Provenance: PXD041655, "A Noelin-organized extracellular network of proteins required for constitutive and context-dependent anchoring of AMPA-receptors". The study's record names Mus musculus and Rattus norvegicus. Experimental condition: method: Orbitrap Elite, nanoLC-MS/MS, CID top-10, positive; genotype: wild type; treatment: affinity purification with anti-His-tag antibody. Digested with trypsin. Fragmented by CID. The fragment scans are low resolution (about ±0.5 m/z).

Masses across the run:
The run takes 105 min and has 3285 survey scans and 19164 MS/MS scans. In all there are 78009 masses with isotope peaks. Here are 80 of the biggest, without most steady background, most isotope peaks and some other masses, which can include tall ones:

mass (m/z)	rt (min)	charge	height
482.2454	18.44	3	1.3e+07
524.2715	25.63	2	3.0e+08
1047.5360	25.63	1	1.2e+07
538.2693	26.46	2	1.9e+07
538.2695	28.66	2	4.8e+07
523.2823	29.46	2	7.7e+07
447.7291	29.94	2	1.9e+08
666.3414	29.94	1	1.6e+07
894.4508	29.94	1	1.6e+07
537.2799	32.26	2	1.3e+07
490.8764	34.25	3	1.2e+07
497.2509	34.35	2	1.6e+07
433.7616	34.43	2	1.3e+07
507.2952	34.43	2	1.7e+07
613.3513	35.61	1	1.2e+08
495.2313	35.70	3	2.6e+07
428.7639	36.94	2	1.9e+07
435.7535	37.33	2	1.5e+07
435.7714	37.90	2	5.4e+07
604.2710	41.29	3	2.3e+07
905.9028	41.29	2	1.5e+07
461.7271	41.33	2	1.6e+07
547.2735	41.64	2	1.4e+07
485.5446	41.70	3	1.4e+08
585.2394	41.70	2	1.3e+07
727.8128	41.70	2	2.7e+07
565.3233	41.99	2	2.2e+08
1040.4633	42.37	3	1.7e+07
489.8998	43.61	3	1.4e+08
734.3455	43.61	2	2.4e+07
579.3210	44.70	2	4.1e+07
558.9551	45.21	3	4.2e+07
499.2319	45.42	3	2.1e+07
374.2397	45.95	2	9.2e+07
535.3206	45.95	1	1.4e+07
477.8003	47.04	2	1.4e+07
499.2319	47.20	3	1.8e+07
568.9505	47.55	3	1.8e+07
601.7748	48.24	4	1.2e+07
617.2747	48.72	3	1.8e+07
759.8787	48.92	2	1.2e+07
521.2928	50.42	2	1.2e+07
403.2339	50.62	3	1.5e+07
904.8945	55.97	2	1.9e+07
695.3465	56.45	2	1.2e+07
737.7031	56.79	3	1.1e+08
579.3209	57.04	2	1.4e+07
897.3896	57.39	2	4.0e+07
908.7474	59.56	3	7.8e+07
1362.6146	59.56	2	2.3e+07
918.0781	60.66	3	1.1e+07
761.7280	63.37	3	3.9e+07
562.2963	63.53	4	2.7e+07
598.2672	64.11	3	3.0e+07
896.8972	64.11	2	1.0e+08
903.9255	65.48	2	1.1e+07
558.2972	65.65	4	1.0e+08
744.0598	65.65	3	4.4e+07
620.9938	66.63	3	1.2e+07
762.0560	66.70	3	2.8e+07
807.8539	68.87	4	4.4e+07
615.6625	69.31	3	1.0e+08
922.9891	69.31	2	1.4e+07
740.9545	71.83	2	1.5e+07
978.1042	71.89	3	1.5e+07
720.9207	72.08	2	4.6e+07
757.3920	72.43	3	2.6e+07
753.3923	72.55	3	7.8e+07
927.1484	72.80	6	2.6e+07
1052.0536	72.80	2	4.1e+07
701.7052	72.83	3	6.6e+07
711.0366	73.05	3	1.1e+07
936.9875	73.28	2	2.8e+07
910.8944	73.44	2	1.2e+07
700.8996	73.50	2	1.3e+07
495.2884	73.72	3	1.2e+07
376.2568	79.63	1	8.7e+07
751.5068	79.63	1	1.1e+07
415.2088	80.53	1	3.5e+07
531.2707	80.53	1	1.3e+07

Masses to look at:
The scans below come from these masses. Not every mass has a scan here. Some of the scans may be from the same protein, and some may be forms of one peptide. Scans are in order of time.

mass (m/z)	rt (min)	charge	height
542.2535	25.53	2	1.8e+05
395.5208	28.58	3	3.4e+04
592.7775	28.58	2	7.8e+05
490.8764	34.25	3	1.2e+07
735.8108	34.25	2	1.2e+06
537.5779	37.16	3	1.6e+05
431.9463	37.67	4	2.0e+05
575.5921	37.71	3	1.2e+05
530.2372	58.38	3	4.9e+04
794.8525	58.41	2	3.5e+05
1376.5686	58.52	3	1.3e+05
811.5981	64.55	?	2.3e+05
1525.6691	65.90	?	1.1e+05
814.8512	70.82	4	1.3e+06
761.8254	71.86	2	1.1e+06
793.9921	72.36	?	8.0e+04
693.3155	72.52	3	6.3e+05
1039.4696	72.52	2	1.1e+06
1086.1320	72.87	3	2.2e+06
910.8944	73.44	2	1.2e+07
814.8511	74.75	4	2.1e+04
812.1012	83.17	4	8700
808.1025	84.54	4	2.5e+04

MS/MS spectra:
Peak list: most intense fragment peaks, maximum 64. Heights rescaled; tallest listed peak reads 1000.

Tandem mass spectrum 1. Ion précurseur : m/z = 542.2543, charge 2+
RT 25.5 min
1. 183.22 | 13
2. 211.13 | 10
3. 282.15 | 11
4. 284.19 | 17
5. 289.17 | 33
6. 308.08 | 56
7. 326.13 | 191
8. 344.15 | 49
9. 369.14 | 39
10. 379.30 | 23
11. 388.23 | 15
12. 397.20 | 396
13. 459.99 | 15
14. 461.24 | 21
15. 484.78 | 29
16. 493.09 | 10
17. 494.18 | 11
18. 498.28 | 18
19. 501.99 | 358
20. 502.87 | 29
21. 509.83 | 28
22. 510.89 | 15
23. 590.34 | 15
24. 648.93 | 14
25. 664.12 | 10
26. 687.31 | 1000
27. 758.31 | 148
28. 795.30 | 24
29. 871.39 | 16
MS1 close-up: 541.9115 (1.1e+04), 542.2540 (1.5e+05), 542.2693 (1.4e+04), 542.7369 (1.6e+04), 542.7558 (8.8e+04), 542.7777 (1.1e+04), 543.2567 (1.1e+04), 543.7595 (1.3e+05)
Fragment annotation:
| m/z | ion |
|---|---|
| 289.17 | y2 |
| 461.24 | y4 |
| 687.31 | y6 |
| 344.15 | y6++ |
| 758.31 | y7 |
| 484.78 | y9++ |
| 326.13 | b3 |
| 397.20 | b4 |
| 795.30 | b8 |
| 308.08 | b3-H2O |
| 379.30 | b4-H2O |
| 369.14 | a4 |
Rank 1: DPLAPEGDNR [almost certain]
Source protein: Noelin (Olfm1, O88998)

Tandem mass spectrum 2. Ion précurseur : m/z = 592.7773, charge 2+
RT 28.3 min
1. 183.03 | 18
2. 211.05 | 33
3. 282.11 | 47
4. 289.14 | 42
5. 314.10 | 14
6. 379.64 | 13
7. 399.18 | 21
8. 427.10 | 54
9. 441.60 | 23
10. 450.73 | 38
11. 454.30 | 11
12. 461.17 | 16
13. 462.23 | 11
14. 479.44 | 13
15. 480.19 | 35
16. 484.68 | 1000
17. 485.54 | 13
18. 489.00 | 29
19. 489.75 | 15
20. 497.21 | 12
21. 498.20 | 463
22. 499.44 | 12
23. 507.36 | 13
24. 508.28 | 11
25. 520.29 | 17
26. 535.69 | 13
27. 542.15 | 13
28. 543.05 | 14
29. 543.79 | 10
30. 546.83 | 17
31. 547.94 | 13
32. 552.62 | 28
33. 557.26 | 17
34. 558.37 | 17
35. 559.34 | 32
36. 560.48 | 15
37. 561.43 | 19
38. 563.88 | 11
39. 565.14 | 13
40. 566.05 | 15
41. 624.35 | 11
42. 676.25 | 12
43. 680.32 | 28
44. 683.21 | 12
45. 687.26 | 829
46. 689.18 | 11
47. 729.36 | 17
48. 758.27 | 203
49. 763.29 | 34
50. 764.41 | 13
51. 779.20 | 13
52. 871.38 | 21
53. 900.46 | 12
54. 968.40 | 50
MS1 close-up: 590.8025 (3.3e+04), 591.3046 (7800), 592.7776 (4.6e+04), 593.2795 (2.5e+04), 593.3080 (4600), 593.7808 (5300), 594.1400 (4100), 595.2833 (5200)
Against scan 1, the neutral mass is about 101.05 Da heavier. Recurring here: that scan's y2, y6, y7 and y9++. Moved by the same mass: that scan's b3 to 427.10 (b4 here), b4 to 498.20 (b5 here).
Fragment annotation:
| m/z | ion |
|---|---|
| 289.14 | y2 |
| 687.26 | y6 |
| 758.27 | y7 |
| 871.38 | y8 |
| 968.40 | y9 |
| 484.68 | y9++ |
| 427.10 | b4 |
| 498.20 | b5 |
| 480.19 | b5-H2O |
| 763.29 | b8-H2O |
| 399.18 | a4 |
| 764.41 | b8-H2O isotope |
Rank 1: TDPLAPEGDNR [almost certain]
Source protein: Noelin (Olfm1, O88998)

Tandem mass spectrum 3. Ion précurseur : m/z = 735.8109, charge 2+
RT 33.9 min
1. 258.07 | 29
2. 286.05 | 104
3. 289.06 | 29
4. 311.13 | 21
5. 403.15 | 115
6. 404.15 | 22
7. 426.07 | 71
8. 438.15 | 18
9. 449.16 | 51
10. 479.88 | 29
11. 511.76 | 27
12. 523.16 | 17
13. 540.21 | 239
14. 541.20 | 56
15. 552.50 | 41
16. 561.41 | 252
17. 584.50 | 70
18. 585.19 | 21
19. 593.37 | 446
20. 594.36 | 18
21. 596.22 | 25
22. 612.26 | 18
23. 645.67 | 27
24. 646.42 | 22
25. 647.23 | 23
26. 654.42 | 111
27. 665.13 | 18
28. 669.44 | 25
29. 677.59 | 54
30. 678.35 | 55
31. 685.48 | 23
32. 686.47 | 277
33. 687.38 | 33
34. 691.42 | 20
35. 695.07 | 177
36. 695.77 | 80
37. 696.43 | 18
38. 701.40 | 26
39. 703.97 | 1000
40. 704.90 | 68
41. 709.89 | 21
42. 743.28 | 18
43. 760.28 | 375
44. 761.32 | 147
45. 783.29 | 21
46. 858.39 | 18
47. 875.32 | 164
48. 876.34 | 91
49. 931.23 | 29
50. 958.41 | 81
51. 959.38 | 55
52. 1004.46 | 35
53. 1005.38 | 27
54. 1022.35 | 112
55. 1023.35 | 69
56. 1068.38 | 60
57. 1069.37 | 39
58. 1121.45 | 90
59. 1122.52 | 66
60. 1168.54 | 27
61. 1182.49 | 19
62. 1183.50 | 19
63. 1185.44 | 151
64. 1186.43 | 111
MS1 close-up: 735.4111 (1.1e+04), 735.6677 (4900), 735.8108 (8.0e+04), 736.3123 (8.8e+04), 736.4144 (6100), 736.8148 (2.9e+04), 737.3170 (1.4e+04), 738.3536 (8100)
Fragment annotation:
| m/z | ion |
|---|---|
| 289.06 | y2 |
| 403.15 | y3 |
| 540.21 | y4 |
| 760.28 | y6 |
| 875.32 | y7 |
| 1022.35 | y8 |
| 511.76 | y8++ |
| 1185.44 | y9 |
| 593.37 | y9++ |
| 686.47 | y10++ |
| 286.05 | b2 |
| 449.16 | b3 |
| 596.22 | b4 |
| 931.23 | b7 |
| 1068.38 | b8 |
| 1182.49 | b9 |
| 523.16 | y4-NH3 |
| 743.28 | y6-NH3 |
| 258.07 | a2 |
| 404.15 | y3 isotope |
| 541.20 | y4 isotope |
| 761.32 | y6 isotope |
| 876.34 | y7 isotope |
| 1023.35 | y8 isotope |
| 1069.37 | b8 isotope |
| 1186.43 | y9 isotope |
Rank 1: VWYM(+15.99)DGYHNNR [almost certain]
Source protein: Noelin (Olfm1, O88998)

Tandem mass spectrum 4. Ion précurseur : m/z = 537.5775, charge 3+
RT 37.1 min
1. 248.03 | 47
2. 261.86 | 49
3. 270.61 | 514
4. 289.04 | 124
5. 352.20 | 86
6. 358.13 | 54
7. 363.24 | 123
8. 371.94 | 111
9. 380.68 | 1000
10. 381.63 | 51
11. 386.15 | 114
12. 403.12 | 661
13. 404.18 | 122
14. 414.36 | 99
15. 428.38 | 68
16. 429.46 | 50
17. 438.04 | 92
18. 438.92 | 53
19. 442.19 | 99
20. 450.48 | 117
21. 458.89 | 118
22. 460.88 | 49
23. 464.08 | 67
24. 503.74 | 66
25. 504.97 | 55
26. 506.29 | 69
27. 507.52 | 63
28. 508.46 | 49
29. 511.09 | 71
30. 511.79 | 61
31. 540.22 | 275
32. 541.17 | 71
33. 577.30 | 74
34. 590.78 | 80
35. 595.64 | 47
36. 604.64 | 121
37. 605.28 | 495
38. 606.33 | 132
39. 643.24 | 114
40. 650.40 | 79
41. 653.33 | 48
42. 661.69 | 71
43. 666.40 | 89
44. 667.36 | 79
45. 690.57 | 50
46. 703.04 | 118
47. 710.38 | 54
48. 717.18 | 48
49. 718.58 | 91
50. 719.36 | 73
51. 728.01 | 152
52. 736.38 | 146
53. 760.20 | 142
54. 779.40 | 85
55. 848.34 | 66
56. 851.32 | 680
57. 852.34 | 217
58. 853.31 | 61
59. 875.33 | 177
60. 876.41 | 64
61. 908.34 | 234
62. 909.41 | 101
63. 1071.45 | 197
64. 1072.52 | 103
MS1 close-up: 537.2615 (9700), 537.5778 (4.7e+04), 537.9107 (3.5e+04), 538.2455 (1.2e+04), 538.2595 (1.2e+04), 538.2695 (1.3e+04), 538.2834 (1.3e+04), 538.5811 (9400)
Relative to scan 3, this peptide measures about 140.10 Da heavier. Recurring here: that scan's y2, y3, y4, y6 and y7. Moved by the same mass: that scan's b4 to 736.38 (b5 here), b7 to 1071.45 (b8 here).
Fragment annotation:
| m/z | ion |
|---|---|
| 289.04 | y2 |
| 403.12 | y3 |
| 540.22 | y4 |
| 270.61 | y4++ |
| 352.20 | y5++ |
| 760.20 | y6 |
| 380.68 | y6++ |
| 875.33 | y7 |
| 438.04 | y7++ |
| 503.74 | y8++ |
| 728.01 | y11++ |
| 442.19 | b3 |
| 605.28 | b4 |
| 736.38 | b5 |
| 851.32 | b6 |
| 908.34 | b7 |
| 1071.45 | b8 |
| 604.64 | b9++ |
| 661.69 | b10++ |
| 386.15 | y3-NH3 |
| 577.30 | a4 |
| 404.18 | y3 isotope |
| 541.17 | y4 isotope |
| 606.33 | b4 isotope |
| 852.34 | b6 isotope |
| 876.41 | y7 isotope |
| 909.41 | b7 isotope |
| 1072.52 | b8 isotope |
Rank 1: RVWYMDGYHNNR [almost certain]
Source protein: Noelin (Olfm1, O88998)

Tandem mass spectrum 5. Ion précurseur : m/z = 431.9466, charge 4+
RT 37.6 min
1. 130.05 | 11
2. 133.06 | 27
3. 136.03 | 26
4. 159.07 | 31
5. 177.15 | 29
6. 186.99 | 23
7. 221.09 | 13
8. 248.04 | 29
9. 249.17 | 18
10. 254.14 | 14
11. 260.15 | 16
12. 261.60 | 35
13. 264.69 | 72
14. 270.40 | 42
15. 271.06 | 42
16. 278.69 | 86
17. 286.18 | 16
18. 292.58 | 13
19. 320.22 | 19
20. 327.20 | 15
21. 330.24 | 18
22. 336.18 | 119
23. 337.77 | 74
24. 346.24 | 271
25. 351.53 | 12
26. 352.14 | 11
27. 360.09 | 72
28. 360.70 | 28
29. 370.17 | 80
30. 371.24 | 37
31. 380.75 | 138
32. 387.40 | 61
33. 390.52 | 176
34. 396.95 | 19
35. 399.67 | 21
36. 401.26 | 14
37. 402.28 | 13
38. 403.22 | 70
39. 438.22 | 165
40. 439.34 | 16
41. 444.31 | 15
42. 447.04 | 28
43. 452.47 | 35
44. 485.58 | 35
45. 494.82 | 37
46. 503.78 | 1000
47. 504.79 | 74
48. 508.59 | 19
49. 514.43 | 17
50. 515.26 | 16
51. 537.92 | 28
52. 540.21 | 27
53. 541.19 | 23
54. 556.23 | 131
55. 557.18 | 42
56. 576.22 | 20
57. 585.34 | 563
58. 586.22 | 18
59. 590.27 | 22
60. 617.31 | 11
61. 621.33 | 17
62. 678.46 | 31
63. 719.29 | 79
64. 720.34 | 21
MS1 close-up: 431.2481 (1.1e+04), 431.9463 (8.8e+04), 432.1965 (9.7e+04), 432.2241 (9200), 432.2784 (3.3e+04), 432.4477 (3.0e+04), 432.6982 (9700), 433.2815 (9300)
Compared with scan 4, this peptide measures about 114.05 Da heavier. The peaks in common include scan 4's y3, y4, y6++, y7++ and y8++. Moved by the same mass: that scan's b3 to 556.23 (b4 here).
Fragment annotation:
| m/z | ion |
|---|---|
| 403.22 | y3 |
| 540.21 | y4 |
| 380.75 | y6++ |
| 438.22 | y7++ |
| 503.78 | y8++ |
| 336.18 | y8+++ |
| 585.34 | y9++ |
| 390.52 | y9+++ |
| 678.46 | y10++ |
| 370.17 | b3 |
| 556.23 | b4 |
| 278.69 | b4++ |
| 360.09 | b5++ |
| 159.07 | W immonium |
| 557.18 | b4 isotope |
Rank 1: NRVWYMDGYHNNR [almost certain]
Source protein: Noelin (Olfm1, O88998)

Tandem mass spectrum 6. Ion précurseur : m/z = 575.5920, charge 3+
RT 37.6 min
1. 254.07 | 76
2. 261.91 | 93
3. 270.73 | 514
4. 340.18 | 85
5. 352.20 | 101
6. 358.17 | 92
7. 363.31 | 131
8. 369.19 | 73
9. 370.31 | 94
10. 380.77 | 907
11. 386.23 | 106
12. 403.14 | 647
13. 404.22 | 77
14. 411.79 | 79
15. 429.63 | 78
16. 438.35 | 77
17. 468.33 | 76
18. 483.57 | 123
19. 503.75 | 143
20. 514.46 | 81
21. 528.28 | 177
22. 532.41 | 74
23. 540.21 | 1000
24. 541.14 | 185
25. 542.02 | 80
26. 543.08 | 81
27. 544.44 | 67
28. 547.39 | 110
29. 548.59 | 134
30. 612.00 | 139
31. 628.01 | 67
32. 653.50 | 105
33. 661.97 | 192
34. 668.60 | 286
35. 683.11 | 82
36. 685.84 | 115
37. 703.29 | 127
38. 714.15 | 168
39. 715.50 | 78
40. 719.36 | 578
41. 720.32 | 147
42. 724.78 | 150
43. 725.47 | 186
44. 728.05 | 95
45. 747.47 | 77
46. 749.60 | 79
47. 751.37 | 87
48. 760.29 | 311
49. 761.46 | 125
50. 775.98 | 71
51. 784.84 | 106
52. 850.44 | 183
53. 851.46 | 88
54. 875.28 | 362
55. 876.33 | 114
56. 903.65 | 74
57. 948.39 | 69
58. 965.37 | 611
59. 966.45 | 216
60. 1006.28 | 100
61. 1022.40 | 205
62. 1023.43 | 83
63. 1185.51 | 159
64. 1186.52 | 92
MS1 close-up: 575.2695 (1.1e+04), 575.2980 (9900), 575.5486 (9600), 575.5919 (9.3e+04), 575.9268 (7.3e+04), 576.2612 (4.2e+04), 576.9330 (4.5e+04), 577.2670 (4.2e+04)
Same neutral mass as scan 5, in a different charge state and at about the same time. Recurring here: scan 5's b3, y3, y4, y6++, y7++ and y8++.
Fragment annotation:
| m/z | ion |
|---|---|
| 403.14 | y3 |
| 540.21 | y4 |
| 270.73 | y4++ |
| 703.29 | y5 |
| 760.29 | y6 |
| 380.77 | y6++ |
| 875.28 | y7 |
| 438.35 | y7++ |
| 1006.28 | y8 |
| 503.75 | y8++ |
| 728.05 | y11++ |
| 370.31 | b3 |
| 719.36 | b5 |
| 850.44 | b6 |
| 965.37 | b7 |
| 1022.40 | b8 |
| 1185.51 | b9 |
| 661.97 | b10++ |
| 775.98 | b12++ |
| 948.39 | b7-NH3 |
| 528.28 | a4 |
| 352.20 | b3-H2O or y5++ |
| 404.22 | y3 isotope |
| 541.14 | y4 isotope |
| 720.32 | b5 isotope |
| 761.46 | y6 isotope |
| 851.46 | b6 isotope |
| 876.33 | y7 isotope |
| 966.45 | b7 isotope |
| 1023.43 | b8 isotope |
| 1186.52 | b9 isotope |
Rank 1: NRVWYMDGYHNNR [almost certain]
Source protein: Noelin (Olfm1, O88998)

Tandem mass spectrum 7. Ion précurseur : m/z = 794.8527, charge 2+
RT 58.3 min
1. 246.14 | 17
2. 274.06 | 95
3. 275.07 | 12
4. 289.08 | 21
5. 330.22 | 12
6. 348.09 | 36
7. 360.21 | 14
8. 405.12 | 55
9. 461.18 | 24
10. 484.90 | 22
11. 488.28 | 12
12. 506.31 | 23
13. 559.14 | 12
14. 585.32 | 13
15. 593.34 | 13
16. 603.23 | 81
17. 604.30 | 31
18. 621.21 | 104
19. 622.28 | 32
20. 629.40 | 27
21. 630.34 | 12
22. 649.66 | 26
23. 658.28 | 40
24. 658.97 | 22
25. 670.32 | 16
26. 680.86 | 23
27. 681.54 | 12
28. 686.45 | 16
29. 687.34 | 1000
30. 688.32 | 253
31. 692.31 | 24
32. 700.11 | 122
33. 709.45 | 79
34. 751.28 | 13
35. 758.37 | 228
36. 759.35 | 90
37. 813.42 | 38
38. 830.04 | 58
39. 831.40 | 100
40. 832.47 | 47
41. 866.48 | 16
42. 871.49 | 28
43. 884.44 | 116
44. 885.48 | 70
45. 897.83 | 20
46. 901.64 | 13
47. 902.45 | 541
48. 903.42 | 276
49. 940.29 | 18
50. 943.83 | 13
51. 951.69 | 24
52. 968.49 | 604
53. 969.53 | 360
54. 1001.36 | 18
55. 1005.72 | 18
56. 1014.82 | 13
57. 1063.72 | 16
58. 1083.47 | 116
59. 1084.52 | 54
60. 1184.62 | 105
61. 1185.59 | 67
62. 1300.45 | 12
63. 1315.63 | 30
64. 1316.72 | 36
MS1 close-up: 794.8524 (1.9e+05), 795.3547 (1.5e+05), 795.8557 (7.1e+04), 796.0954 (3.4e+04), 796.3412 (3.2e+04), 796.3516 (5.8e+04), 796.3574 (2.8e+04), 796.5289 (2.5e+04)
Against scan 2, this peptide measures about 404.15 Da heavier. Shared peaks include scan 2's y2, y6, y7, y8, y9 and y9++. Shifted by that mass: that scan's b4 to 831.40 (b7 here), b5 to 902.45 (b8 here).
Fragment annotation:
| m/z | ion |
|---|---|
| 289.08 | y2 |
| 461.18 | y4 |
| 687.34 | y6 |
| 758.37 | y7 |
| 871.49 | y8 |
| 968.49 | y9 |
| 484.90 | y9++ |
| 1083.47 | y10 |
| 1184.62 | y11 |
| 1315.63 | y12 |
| 658.28 | y12++ |
| 274.06 | b2 |
| 405.12 | b3 |
| 506.31 | b4 |
| 621.21 | b5 |
| 831.40 | b7 |
| 902.45 | b8 |
| 1185.59 | b11 |
| 603.23 | b5-H2O |
| 813.42 | b7-H2O |
| 884.44 | b8-H2O |
| 604.30 | b5-H2O isotope |
| 622.28 | b5 isotope |
| 688.32 | y6 isotope |
| 759.35 | y7 isotope |
| 832.47 | b7 isotope |
| 885.48 | b8-H2O isotope |
| 903.42 | b8 isotope |
| 969.53 | y9 isotope |
| 1084.52 | y10 isotope |
Rank 1: SWMTDPLAPEGDNR [almost certain]
Source protein: Noelin (Olfm1, O88998)

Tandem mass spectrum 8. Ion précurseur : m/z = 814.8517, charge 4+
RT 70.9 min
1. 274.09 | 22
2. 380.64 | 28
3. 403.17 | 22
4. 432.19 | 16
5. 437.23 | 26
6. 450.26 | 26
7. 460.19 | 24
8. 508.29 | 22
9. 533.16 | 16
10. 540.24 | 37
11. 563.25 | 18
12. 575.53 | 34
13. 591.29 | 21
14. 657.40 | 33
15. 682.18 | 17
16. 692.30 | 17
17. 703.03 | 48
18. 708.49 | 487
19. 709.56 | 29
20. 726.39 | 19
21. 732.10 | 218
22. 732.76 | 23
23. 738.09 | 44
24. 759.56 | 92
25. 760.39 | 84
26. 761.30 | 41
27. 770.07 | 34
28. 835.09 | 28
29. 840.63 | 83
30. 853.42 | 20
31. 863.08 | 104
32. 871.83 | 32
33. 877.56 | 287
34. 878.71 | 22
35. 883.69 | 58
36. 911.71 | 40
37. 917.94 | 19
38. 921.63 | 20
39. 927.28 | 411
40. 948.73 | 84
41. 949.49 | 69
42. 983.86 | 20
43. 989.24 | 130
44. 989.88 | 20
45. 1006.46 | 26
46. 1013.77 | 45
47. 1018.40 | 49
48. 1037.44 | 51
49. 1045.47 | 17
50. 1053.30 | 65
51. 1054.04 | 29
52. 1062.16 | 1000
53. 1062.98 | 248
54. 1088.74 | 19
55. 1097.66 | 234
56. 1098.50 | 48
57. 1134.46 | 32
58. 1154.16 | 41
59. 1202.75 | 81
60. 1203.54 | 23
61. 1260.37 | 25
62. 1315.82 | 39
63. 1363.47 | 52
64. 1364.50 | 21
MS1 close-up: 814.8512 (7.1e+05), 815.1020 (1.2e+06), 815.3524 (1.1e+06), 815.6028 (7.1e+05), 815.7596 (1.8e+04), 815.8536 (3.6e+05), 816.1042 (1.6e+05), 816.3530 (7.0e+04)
Compared with scan 5, this peptide measures about 1531.62 Da heavier. Shared peaks include scan 5's y3, y4 and y6++.
Fragment annotation:
| m/z | ion |
|---|---|
| 403.17 | y3 |
| 540.24 | y4 |
| 703.03 | y5 |
| 380.64 | y6++ |
| 863.08 | y13++ |
| 948.73 | y15++ |
| 1062.16 | y17++ |
| 708.49 | y17+++ |
| 1097.66 | y18++ |
| 732.10 | y18+++ |
| 1202.75 | y20++ |
| 840.63 | y21+++ |
| 927.28 | y23+++ |
| 738.09 | b6 |
| 1134.46 | b10 |
| 835.09 | b7-H2O |
| 877.56 | y22-H2O+++ or y22-NH3+++ |
| 989.24 | y8-NH3 or y24+++ |
Rank 1: FGSWMT(+27.99)DPLAPEGDNRVWYMDGYHNNR [more likely than not]
Source protein: Noelin (Olfm1, O88998), if the peptide is right

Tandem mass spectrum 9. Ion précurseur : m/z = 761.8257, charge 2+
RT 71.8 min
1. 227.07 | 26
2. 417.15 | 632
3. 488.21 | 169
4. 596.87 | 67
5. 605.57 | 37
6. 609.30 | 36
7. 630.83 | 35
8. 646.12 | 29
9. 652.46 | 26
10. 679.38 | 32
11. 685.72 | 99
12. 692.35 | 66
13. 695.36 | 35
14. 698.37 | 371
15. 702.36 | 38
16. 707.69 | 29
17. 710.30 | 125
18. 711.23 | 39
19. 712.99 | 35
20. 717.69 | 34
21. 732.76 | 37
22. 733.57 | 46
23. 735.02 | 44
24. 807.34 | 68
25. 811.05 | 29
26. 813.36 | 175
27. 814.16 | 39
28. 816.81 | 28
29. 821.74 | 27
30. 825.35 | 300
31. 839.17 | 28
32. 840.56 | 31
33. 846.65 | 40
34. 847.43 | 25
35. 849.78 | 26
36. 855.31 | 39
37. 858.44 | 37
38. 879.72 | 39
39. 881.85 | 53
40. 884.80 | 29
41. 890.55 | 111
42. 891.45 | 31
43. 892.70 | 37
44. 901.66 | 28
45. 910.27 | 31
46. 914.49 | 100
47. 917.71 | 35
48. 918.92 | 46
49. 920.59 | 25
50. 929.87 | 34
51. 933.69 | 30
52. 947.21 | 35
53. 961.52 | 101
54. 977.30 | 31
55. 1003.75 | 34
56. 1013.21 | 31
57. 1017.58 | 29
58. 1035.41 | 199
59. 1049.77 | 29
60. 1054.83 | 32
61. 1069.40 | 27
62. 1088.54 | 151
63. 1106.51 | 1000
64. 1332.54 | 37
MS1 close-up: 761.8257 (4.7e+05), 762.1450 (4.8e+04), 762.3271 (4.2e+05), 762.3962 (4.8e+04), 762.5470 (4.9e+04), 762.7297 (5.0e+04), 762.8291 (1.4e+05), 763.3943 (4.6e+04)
Fragment annotation:
| m/z | ion |
|---|---|
| 417.15 | y4 |
| 488.21 | y5 |
| 698.37 | y7 |
| 813.36 | y8 |
| 914.49 | y9 |
| 609.30 | b5 |
| 710.30 | b6 |
| 825.35 | b7 |
| 1035.41 | b9 |
| 1106.51 | b10 |
| 1332.54 | b12 |
| 692.35 | b6-H2O |
| 807.34 | b7-H2O |
| 1088.54 | b10-H2O |
| 711.23 | b6 isotope |
Rank 1: FGSWMTDPLAPEGD [highly likely]
Source protein: Noelin (Olfm1, O88998)

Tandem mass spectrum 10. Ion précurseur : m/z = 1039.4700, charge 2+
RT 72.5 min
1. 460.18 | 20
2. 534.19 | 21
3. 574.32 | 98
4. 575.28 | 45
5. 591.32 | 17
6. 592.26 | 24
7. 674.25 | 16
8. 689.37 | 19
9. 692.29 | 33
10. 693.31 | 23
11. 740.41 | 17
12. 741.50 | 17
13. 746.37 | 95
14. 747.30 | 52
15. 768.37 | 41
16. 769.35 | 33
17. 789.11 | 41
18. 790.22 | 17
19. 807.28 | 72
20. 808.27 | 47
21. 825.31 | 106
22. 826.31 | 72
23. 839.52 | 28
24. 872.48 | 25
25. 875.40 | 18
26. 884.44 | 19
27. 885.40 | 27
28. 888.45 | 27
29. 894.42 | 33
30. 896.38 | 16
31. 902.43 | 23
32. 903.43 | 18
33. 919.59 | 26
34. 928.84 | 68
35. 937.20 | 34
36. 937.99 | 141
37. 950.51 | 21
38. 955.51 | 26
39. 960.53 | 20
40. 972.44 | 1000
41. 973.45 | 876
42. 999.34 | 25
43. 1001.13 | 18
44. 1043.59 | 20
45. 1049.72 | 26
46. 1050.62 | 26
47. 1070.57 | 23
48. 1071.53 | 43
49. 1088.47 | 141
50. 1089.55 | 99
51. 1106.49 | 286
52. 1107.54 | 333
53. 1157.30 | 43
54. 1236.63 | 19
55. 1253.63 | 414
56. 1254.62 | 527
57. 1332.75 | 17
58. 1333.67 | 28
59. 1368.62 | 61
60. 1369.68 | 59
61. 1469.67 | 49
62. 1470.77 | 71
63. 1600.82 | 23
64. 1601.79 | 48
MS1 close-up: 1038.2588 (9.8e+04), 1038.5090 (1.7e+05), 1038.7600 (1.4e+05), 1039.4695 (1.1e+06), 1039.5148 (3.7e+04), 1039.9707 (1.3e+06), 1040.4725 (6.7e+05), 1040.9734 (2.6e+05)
Against scan 9, the neutral mass is about 555.29 Da heavier. Shared peaks include scan 9's b7 and b10. Moved by the same mass: scan 9's y4 to 972.44 (y8 here), y5 to 1043.59 (y9 here), y7 to 1253.63 (y11 here), y8 to 1368.62 (y12 here), y9 to 1469.67 (y13 here).
Fragment annotation:
| m/z | ion |
|---|---|
| 574.32 | y4 |
| 689.37 | y5 |
| 746.37 | y6 |
| 875.40 | y7 |
| 972.44 | y8 |
| 1043.59 | y9 |
| 1253.63 | y11 |
| 1368.62 | y12 |
| 1469.67 | y13 |
| 1600.82 | y14 |
| 825.31 | b7 |
| 1106.49 | b10 |
| 955.51 | y8-NH3 |
| 1236.63 | y11-NH3 |
| 592.26 | b5-NH3 |
| 692.29 | b6-H2O |
| 807.28 | b7-H2O |
| 1088.47 | b10-H2O |
| 1601.79 | b15-NH3 |
| 894.42 | a8 |
| 575.28 | y4 isotope |
| 747.30 | y6 isotope |
| 826.31 | b7 isotope |
| 1089.55 | b10-H2O isotope |
| 1369.68 | y12 isotope |
Rank 1: FGSWMTDPLAPEGDNRVW [almost certain]
Source protein: Noelin (Olfm1, O88998)

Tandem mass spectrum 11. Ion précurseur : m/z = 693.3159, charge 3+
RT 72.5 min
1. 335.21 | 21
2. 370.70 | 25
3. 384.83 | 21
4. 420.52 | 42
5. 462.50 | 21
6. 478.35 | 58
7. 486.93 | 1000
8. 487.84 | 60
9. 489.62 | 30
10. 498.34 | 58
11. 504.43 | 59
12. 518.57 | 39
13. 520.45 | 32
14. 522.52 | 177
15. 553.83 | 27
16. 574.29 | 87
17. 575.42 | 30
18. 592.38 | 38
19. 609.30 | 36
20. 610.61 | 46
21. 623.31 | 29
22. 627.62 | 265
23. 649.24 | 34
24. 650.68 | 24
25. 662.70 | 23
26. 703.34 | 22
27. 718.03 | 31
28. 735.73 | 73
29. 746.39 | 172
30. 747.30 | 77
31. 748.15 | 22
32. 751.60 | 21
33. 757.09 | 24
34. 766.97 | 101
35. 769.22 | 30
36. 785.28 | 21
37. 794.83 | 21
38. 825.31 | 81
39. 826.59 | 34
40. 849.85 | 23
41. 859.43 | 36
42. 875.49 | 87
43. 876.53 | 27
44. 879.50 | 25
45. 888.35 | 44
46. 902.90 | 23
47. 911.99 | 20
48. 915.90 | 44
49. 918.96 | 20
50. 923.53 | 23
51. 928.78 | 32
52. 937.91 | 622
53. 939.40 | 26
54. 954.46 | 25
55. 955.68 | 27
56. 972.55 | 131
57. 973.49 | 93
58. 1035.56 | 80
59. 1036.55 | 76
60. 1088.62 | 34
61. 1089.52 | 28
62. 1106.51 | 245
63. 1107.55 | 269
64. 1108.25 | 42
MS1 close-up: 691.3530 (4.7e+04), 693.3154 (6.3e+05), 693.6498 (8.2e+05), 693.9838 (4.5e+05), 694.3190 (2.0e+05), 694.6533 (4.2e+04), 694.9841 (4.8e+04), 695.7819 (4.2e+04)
Same neutral mass as scan 10, at another charge and at about the same time. Shared peaks include scan 10's b7, b10, y4, y6, y7 and y8.
Fragment annotation:
| m/z | ion |
|---|---|
| 574.29 | y4 |
| 746.39 | y6 |
| 875.49 | y7 |
| 972.55 | y8 |
| 486.93 | y8++ |
| 522.52 | y9++ |
| 627.62 | y11++ |
| 478.35 | b4 |
| 609.30 | b5 |
| 825.31 | b7 |
| 1035.56 | b9 |
| 1106.51 | b10 |
| 553.83 | b10++ |
| 954.46 | y8-H2O |
| 937.91 | y16++ or b17++ |
| 575.42 | y4 isotope |
| 747.30 | y6 isotope |
| 876.53 | y7 isotope |
| 973.49 | y8 isotope |
Rank 1: FGSWMTDPLAPEGDNRVW [almost certain]
Source protein: Noelin (Olfm1, O88998)

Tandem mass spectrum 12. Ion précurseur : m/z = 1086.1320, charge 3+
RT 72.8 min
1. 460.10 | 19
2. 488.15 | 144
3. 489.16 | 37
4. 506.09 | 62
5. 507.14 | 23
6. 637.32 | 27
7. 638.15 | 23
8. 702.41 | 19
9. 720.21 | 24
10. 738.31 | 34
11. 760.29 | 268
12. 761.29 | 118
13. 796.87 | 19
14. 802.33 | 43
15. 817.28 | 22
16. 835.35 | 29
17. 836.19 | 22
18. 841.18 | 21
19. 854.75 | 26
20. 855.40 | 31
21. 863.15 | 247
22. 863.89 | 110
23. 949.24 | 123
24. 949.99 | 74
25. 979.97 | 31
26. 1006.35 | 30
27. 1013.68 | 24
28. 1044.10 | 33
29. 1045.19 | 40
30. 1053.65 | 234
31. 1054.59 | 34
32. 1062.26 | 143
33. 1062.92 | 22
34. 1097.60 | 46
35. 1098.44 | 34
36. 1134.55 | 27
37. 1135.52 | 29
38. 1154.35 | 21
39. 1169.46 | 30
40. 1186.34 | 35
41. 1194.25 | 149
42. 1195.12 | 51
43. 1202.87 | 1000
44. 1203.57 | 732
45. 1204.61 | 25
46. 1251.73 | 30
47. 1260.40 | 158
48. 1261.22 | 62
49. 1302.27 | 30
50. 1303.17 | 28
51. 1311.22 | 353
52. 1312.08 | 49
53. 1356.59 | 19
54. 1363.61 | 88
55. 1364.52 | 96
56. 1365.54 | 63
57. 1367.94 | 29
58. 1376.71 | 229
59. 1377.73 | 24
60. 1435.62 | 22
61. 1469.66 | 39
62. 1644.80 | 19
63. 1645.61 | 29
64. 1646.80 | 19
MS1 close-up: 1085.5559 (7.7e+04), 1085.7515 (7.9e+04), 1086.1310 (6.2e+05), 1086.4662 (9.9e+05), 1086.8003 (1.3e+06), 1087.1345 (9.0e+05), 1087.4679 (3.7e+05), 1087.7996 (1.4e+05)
Fragment annotation:
| m/z | ion |
|---|---|
| 760.29 | y6 |
| 1006.35 | y8 |
| 1169.46 | y9 |
| 863.15 | y13++ |
| 949.24 | y15++ |
| 1013.68 | y16++ |
| 1062.26 | y17++ |
| 1097.60 | y18++ |
| 1202.87 | y20++ |
| 1260.40 | y21++ |
| 506.09 | b4 |
| 637.32 | b5 |
| 738.31 | b6 |
| 1134.55 | b10 |
| 488.15 | b4-H2O |
| 720.21 | b6-H2O |
| 1203.57 | a11 |
| 489.16 | b4-H2O isotope |
| 507.14 | b4 isotope |
| 761.29 | y6 isotope |
Rank 1: (+27.99)-FGSWMTDPLAPEGDNRVWYMDGYHNNR [about even]; or FGS(+27.99)WMTDPLAPEGDNRVWYMDGYHNNR [less likely]
Positional isomers that this scan does not fully resolve.
Source protein: Noelin (Olfm1, O88998)

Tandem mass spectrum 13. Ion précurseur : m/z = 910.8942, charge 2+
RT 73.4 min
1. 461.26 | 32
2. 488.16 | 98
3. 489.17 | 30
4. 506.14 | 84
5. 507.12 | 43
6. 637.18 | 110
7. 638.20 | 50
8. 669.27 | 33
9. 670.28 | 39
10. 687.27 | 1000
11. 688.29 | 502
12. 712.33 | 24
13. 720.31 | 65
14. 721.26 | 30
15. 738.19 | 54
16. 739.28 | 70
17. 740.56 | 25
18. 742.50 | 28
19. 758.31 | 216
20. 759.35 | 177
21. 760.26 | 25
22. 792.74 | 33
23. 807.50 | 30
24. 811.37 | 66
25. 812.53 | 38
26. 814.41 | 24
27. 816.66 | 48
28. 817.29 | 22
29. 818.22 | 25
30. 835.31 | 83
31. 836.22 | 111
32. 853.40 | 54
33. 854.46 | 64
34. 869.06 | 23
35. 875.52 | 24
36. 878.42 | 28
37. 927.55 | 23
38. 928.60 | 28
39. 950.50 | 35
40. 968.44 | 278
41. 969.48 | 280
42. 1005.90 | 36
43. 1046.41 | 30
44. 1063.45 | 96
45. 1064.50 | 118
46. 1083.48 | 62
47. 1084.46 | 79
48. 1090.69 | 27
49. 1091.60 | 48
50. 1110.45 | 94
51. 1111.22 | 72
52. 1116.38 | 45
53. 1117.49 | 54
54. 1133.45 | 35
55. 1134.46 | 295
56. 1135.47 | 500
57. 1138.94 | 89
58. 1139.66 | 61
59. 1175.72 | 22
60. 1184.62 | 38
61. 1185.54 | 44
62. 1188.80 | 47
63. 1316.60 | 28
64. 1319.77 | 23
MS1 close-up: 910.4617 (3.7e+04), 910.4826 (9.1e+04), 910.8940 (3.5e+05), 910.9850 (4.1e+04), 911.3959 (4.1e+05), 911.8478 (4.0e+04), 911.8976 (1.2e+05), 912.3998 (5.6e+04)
Relative to scan 7, the neutral mass is about 232.08 Da heavier. The peaks in common include that scan's y4, y6, y7, y9, y10 and y11. Moved by the same mass: scan 7's b2 to 506.14 (b4 here), b3 to 637.18 (b5 here), b4 to 738.19 (b6 here), b7 to 1063.45 (b9 here), b8 to 1134.46 (b10 here).
Fragment annotation:
| m/z | ion |
|---|---|
| 461.26 | y4 |
| 687.27 | y6 |
| 758.31 | y7 |
| 968.44 | y9 |
| 1083.48 | y10 |
| 1184.62 | y11 |
| 506.14 | b4 |
| 637.18 | b5 |
| 738.19 | b6 |
| 1063.45 | b9 |
| 1134.46 | b10 |
| 669.27 | y6-H2O |
| 670.28 | y6-NH3 |
| 854.46 | y8-NH3 |
| 488.16 | b4-H2O |
| 720.31 | b6-H2O |
| 835.31 | b7-H2O |
| 836.22 | b7-NH3 |
| 1116.38 | b10-H2O |
| 638.20 | b5 isotope |
| 688.29 | y6 isotope |
Rank 1: (+27.99)-FGSWMTDPLAPEGDNR [more likely than not]; or FGS(+27.99)WMTDPLAPEGDNR [less likely]
Positional isomers that this scan does not fully resolve.
Source protein: Noelin (Olfm1, O88998)

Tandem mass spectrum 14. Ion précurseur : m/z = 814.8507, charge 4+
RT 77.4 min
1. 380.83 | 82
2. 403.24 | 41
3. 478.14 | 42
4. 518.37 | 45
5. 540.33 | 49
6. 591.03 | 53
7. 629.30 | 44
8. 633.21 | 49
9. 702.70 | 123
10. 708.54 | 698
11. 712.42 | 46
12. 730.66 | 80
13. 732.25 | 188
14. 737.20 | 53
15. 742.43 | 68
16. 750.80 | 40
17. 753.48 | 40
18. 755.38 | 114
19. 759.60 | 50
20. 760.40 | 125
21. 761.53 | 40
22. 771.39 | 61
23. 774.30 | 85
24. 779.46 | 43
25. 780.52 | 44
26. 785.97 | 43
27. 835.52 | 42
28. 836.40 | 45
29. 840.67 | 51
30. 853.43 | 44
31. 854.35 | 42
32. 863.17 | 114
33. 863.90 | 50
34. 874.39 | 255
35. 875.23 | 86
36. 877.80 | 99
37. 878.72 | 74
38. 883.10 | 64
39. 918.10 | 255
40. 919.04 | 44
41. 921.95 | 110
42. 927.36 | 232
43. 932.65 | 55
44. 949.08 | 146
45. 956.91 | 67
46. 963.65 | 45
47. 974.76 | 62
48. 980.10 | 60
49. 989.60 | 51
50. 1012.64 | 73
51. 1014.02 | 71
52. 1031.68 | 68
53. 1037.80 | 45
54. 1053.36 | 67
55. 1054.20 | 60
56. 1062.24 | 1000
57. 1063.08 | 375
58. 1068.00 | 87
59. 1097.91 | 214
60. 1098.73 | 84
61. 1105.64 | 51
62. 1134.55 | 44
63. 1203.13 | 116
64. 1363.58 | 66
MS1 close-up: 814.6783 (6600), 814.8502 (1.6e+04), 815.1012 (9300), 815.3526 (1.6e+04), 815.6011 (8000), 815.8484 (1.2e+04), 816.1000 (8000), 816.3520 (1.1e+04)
Relative to scan 5, the neutral mass is about 1531.62 Da heavier. Shared peaks include that scan's y3, y4 and y6++.
Fragment annotation:
| m/z | ion |
|---|---|
| 403.24 | y3 |
| 540.33 | y4 |
| 760.40 | y6 |
| 380.83 | y6++ |
| 863.17 | y13++ |
| 949.08 | y15++ |
| 1062.24 | y17++ |
| 708.54 | y17+++ |
| 1097.91 | y18++ |
| 732.25 | y18+++ |
| 927.36 | y23+++ |
| 478.14 | b4 |
| 1134.55 | b10 |
| 591.03 | b5-H2O |
| 761.53 | y6 isotope |
Rank 1: FGSWMT(+27.99)DPLAPEGDNRVWYMDGYHNNR [about even]; or FGS(+27.99)WMTDPLAPEGDNRVWYMDGYHNNR [less likely]; or (+27.99)-FGSWMTDPLAPEGDNRVWYMDGYHNNR [less likely]
Positional isomers that this scan does not fully resolve.
Source protein: Noelin (Olfm1, O88998), if the peptide is right

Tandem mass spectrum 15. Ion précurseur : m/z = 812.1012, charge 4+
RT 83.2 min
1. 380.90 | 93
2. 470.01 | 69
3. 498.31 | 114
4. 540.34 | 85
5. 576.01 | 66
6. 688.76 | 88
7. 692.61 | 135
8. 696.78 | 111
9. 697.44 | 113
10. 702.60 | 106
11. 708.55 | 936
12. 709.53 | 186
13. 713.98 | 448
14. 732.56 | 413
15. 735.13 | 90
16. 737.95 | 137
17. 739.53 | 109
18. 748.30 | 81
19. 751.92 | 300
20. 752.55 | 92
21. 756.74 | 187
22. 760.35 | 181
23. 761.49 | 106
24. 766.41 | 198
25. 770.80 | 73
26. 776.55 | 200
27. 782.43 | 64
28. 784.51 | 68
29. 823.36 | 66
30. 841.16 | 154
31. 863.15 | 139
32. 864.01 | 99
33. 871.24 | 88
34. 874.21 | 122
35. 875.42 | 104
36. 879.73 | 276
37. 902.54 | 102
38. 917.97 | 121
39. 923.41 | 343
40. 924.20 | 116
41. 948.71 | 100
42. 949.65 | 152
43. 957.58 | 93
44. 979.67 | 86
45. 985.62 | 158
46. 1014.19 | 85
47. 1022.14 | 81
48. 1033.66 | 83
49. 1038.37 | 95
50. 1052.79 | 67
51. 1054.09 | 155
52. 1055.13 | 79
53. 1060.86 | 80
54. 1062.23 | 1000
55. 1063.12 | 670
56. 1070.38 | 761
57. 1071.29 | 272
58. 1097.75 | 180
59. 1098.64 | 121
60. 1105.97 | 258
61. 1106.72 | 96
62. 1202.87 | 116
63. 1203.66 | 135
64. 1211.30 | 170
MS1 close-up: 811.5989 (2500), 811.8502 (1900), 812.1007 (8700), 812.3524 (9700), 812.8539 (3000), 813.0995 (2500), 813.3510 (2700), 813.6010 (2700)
Fragment annotation:
| m/z | ion |
|---|---|
| 540.34 | y4 |
| 760.35 | y6 |
| 380.90 | y6++ |
| 863.15 | y13++ |
| 1062.23 | y17++ |
| 708.55 | y17+++ |
| 1097.75 | y18++ |
| 1202.87 | y20++ |
| 874.21 | y22+++ |
| 923.41 | y23+++ |
| 1038.37 | b18++ |
| 823.36 | b7-H2O |
| 751.92 | b14-H2O++ |
| 761.49 | y6 isotope |
Rank 1: FGSWM(+15.99)TDPLAPEGDNRVWYMDGYHNNR selected as M+1 [more likely than not]
Source protein: Noelin (Olfm1, O88998), if the peptide is right

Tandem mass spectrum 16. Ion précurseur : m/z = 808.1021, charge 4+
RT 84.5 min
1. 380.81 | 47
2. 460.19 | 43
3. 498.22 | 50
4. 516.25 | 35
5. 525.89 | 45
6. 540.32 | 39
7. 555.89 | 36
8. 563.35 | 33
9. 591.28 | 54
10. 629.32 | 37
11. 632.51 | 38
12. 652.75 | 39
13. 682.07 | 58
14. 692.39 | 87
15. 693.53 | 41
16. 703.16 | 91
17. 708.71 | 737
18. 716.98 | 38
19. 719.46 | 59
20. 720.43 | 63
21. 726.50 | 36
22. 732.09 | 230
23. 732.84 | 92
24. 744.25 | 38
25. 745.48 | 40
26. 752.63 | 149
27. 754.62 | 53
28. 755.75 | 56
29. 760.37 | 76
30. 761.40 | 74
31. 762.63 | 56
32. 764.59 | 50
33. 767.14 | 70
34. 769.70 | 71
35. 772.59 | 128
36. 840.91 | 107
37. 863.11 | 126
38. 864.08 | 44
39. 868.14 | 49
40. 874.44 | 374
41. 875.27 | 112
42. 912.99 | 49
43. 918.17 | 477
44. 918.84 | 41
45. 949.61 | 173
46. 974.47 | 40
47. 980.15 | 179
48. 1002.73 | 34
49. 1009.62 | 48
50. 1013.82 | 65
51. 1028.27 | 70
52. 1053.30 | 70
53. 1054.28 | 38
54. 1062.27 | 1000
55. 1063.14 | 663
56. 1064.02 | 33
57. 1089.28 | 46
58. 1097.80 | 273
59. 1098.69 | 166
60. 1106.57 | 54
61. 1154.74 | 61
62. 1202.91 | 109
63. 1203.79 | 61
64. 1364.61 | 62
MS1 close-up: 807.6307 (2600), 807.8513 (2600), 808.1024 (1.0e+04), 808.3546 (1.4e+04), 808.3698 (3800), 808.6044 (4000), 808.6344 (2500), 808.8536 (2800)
Relative to scan 11, this peptide measures about 1151.45 Da heavier. Recurring here: that scan's b10. Moved by the same mass, divided by the ion's charge: scan 11's y8++ to 1062.27 (y17++ here), y9++ to 1097.80 (y18++ here), y11++ to 1202.91 (y20++ here).
Fragment annotation:
| m/z | ion |
|---|---|
| 540.32 | y4 |
| 703.16 | y5 |
| 760.37 | y6 |
| 863.11 | y13++ |
| 949.61 | y15++ |
| 1013.82 | y16++ |
| 1062.27 | y17++ |
| 708.71 | y17+++ |
| 1097.80 | y18++ |
| 1202.91 | y20++ |
| 840.91 | y21+++ |
| 874.44 | y22+++ |
| 918.17 | y23+++ |
| 980.15 | y24+++ |
| 1106.57 | b10 |
| 752.63 | b14++ |
| 460.19 | b4-H2O |
| 692.39 | b6-H2O |
| 693.53 | b6-H2O isotope |
Rank 1: FGSWMTDPLAPEGDN(+0.98)RVWYMDGYHNNR [more likely than not]; or FGSWMTDPLAPEGDNRVWYMDGYHNNR selected as M+1 [less likely]
The extra dalton could be deamidation or an isotope peak.
Source protein: Noelin (Olfm1, O88998), if the peptide is right

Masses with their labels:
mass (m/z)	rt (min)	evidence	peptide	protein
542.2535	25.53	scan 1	DPLAPEGDNR	Olfm1
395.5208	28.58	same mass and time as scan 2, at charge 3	TDPLAPEGDNR	Olfm1
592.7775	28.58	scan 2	TDPLAPEGDNR	Olfm1
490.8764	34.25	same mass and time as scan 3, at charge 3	VWYM(+15.99)DGYHNNR	Olfm1
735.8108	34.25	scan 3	VWYM(+15.99)DGYHNNR	Olfm1
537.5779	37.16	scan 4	RVWYMDGYHNNR	Olfm1
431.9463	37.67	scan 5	NRVWYMDGYHNNR	Olfm1
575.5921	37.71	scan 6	NRVWYMDGYHNNR	Olfm1
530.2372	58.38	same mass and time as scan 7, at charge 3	SWMTDPLAPEGDNR	Olfm1
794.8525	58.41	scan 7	SWMTDPLAPEGDNR	Olfm1
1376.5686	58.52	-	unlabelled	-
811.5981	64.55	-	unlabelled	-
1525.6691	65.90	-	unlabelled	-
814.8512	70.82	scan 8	FGSWMT(+27.99)DPLAPEGDNRVWYMDGYHNNR (uncertain)	Olfm1, if the peptide is right
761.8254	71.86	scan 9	FGSWMTDPLAPEGD	Olfm1
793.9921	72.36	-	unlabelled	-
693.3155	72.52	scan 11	FGSWMTDPLAPEGDNRVW	Olfm1
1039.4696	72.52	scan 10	FGSWMTDPLAPEGDNRVW	Olfm1
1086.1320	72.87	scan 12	(+27.99)-FGSWMTDPLAPEGDNRVWYMDGYHNNR (site uncertain)	Olfm1
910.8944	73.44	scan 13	(+27.99)-FGSWMTDPLAPEGDNR (site uncertain)	Olfm1
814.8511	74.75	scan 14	FGSWMT(+27.99)DPLAPEGDNRVWYMDGYHNNR (uncertain)	Olfm1, if the peptide is right
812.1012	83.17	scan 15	FGSWM(+15.99)TDPLAPEGDNRVWYMDGYHNNR selected as M+1 (uncertain)	Olfm1, if the peptide is right
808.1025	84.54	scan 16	FGSWMTDPLAPEGDN(+0.98)RVWYMDGYHNNR (uncertain)	Olfm1, if the peptide is right

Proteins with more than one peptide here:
- Scans 1, 2, 3, 4, 5, 6, 7, 9, 10, 11, 12 and 13: 10 peptides of Noelin (Olfm1, O88998). These scans cover residues 246-272 of its 485 residues. Scans 8, 14, 15 and 16 may belong here too.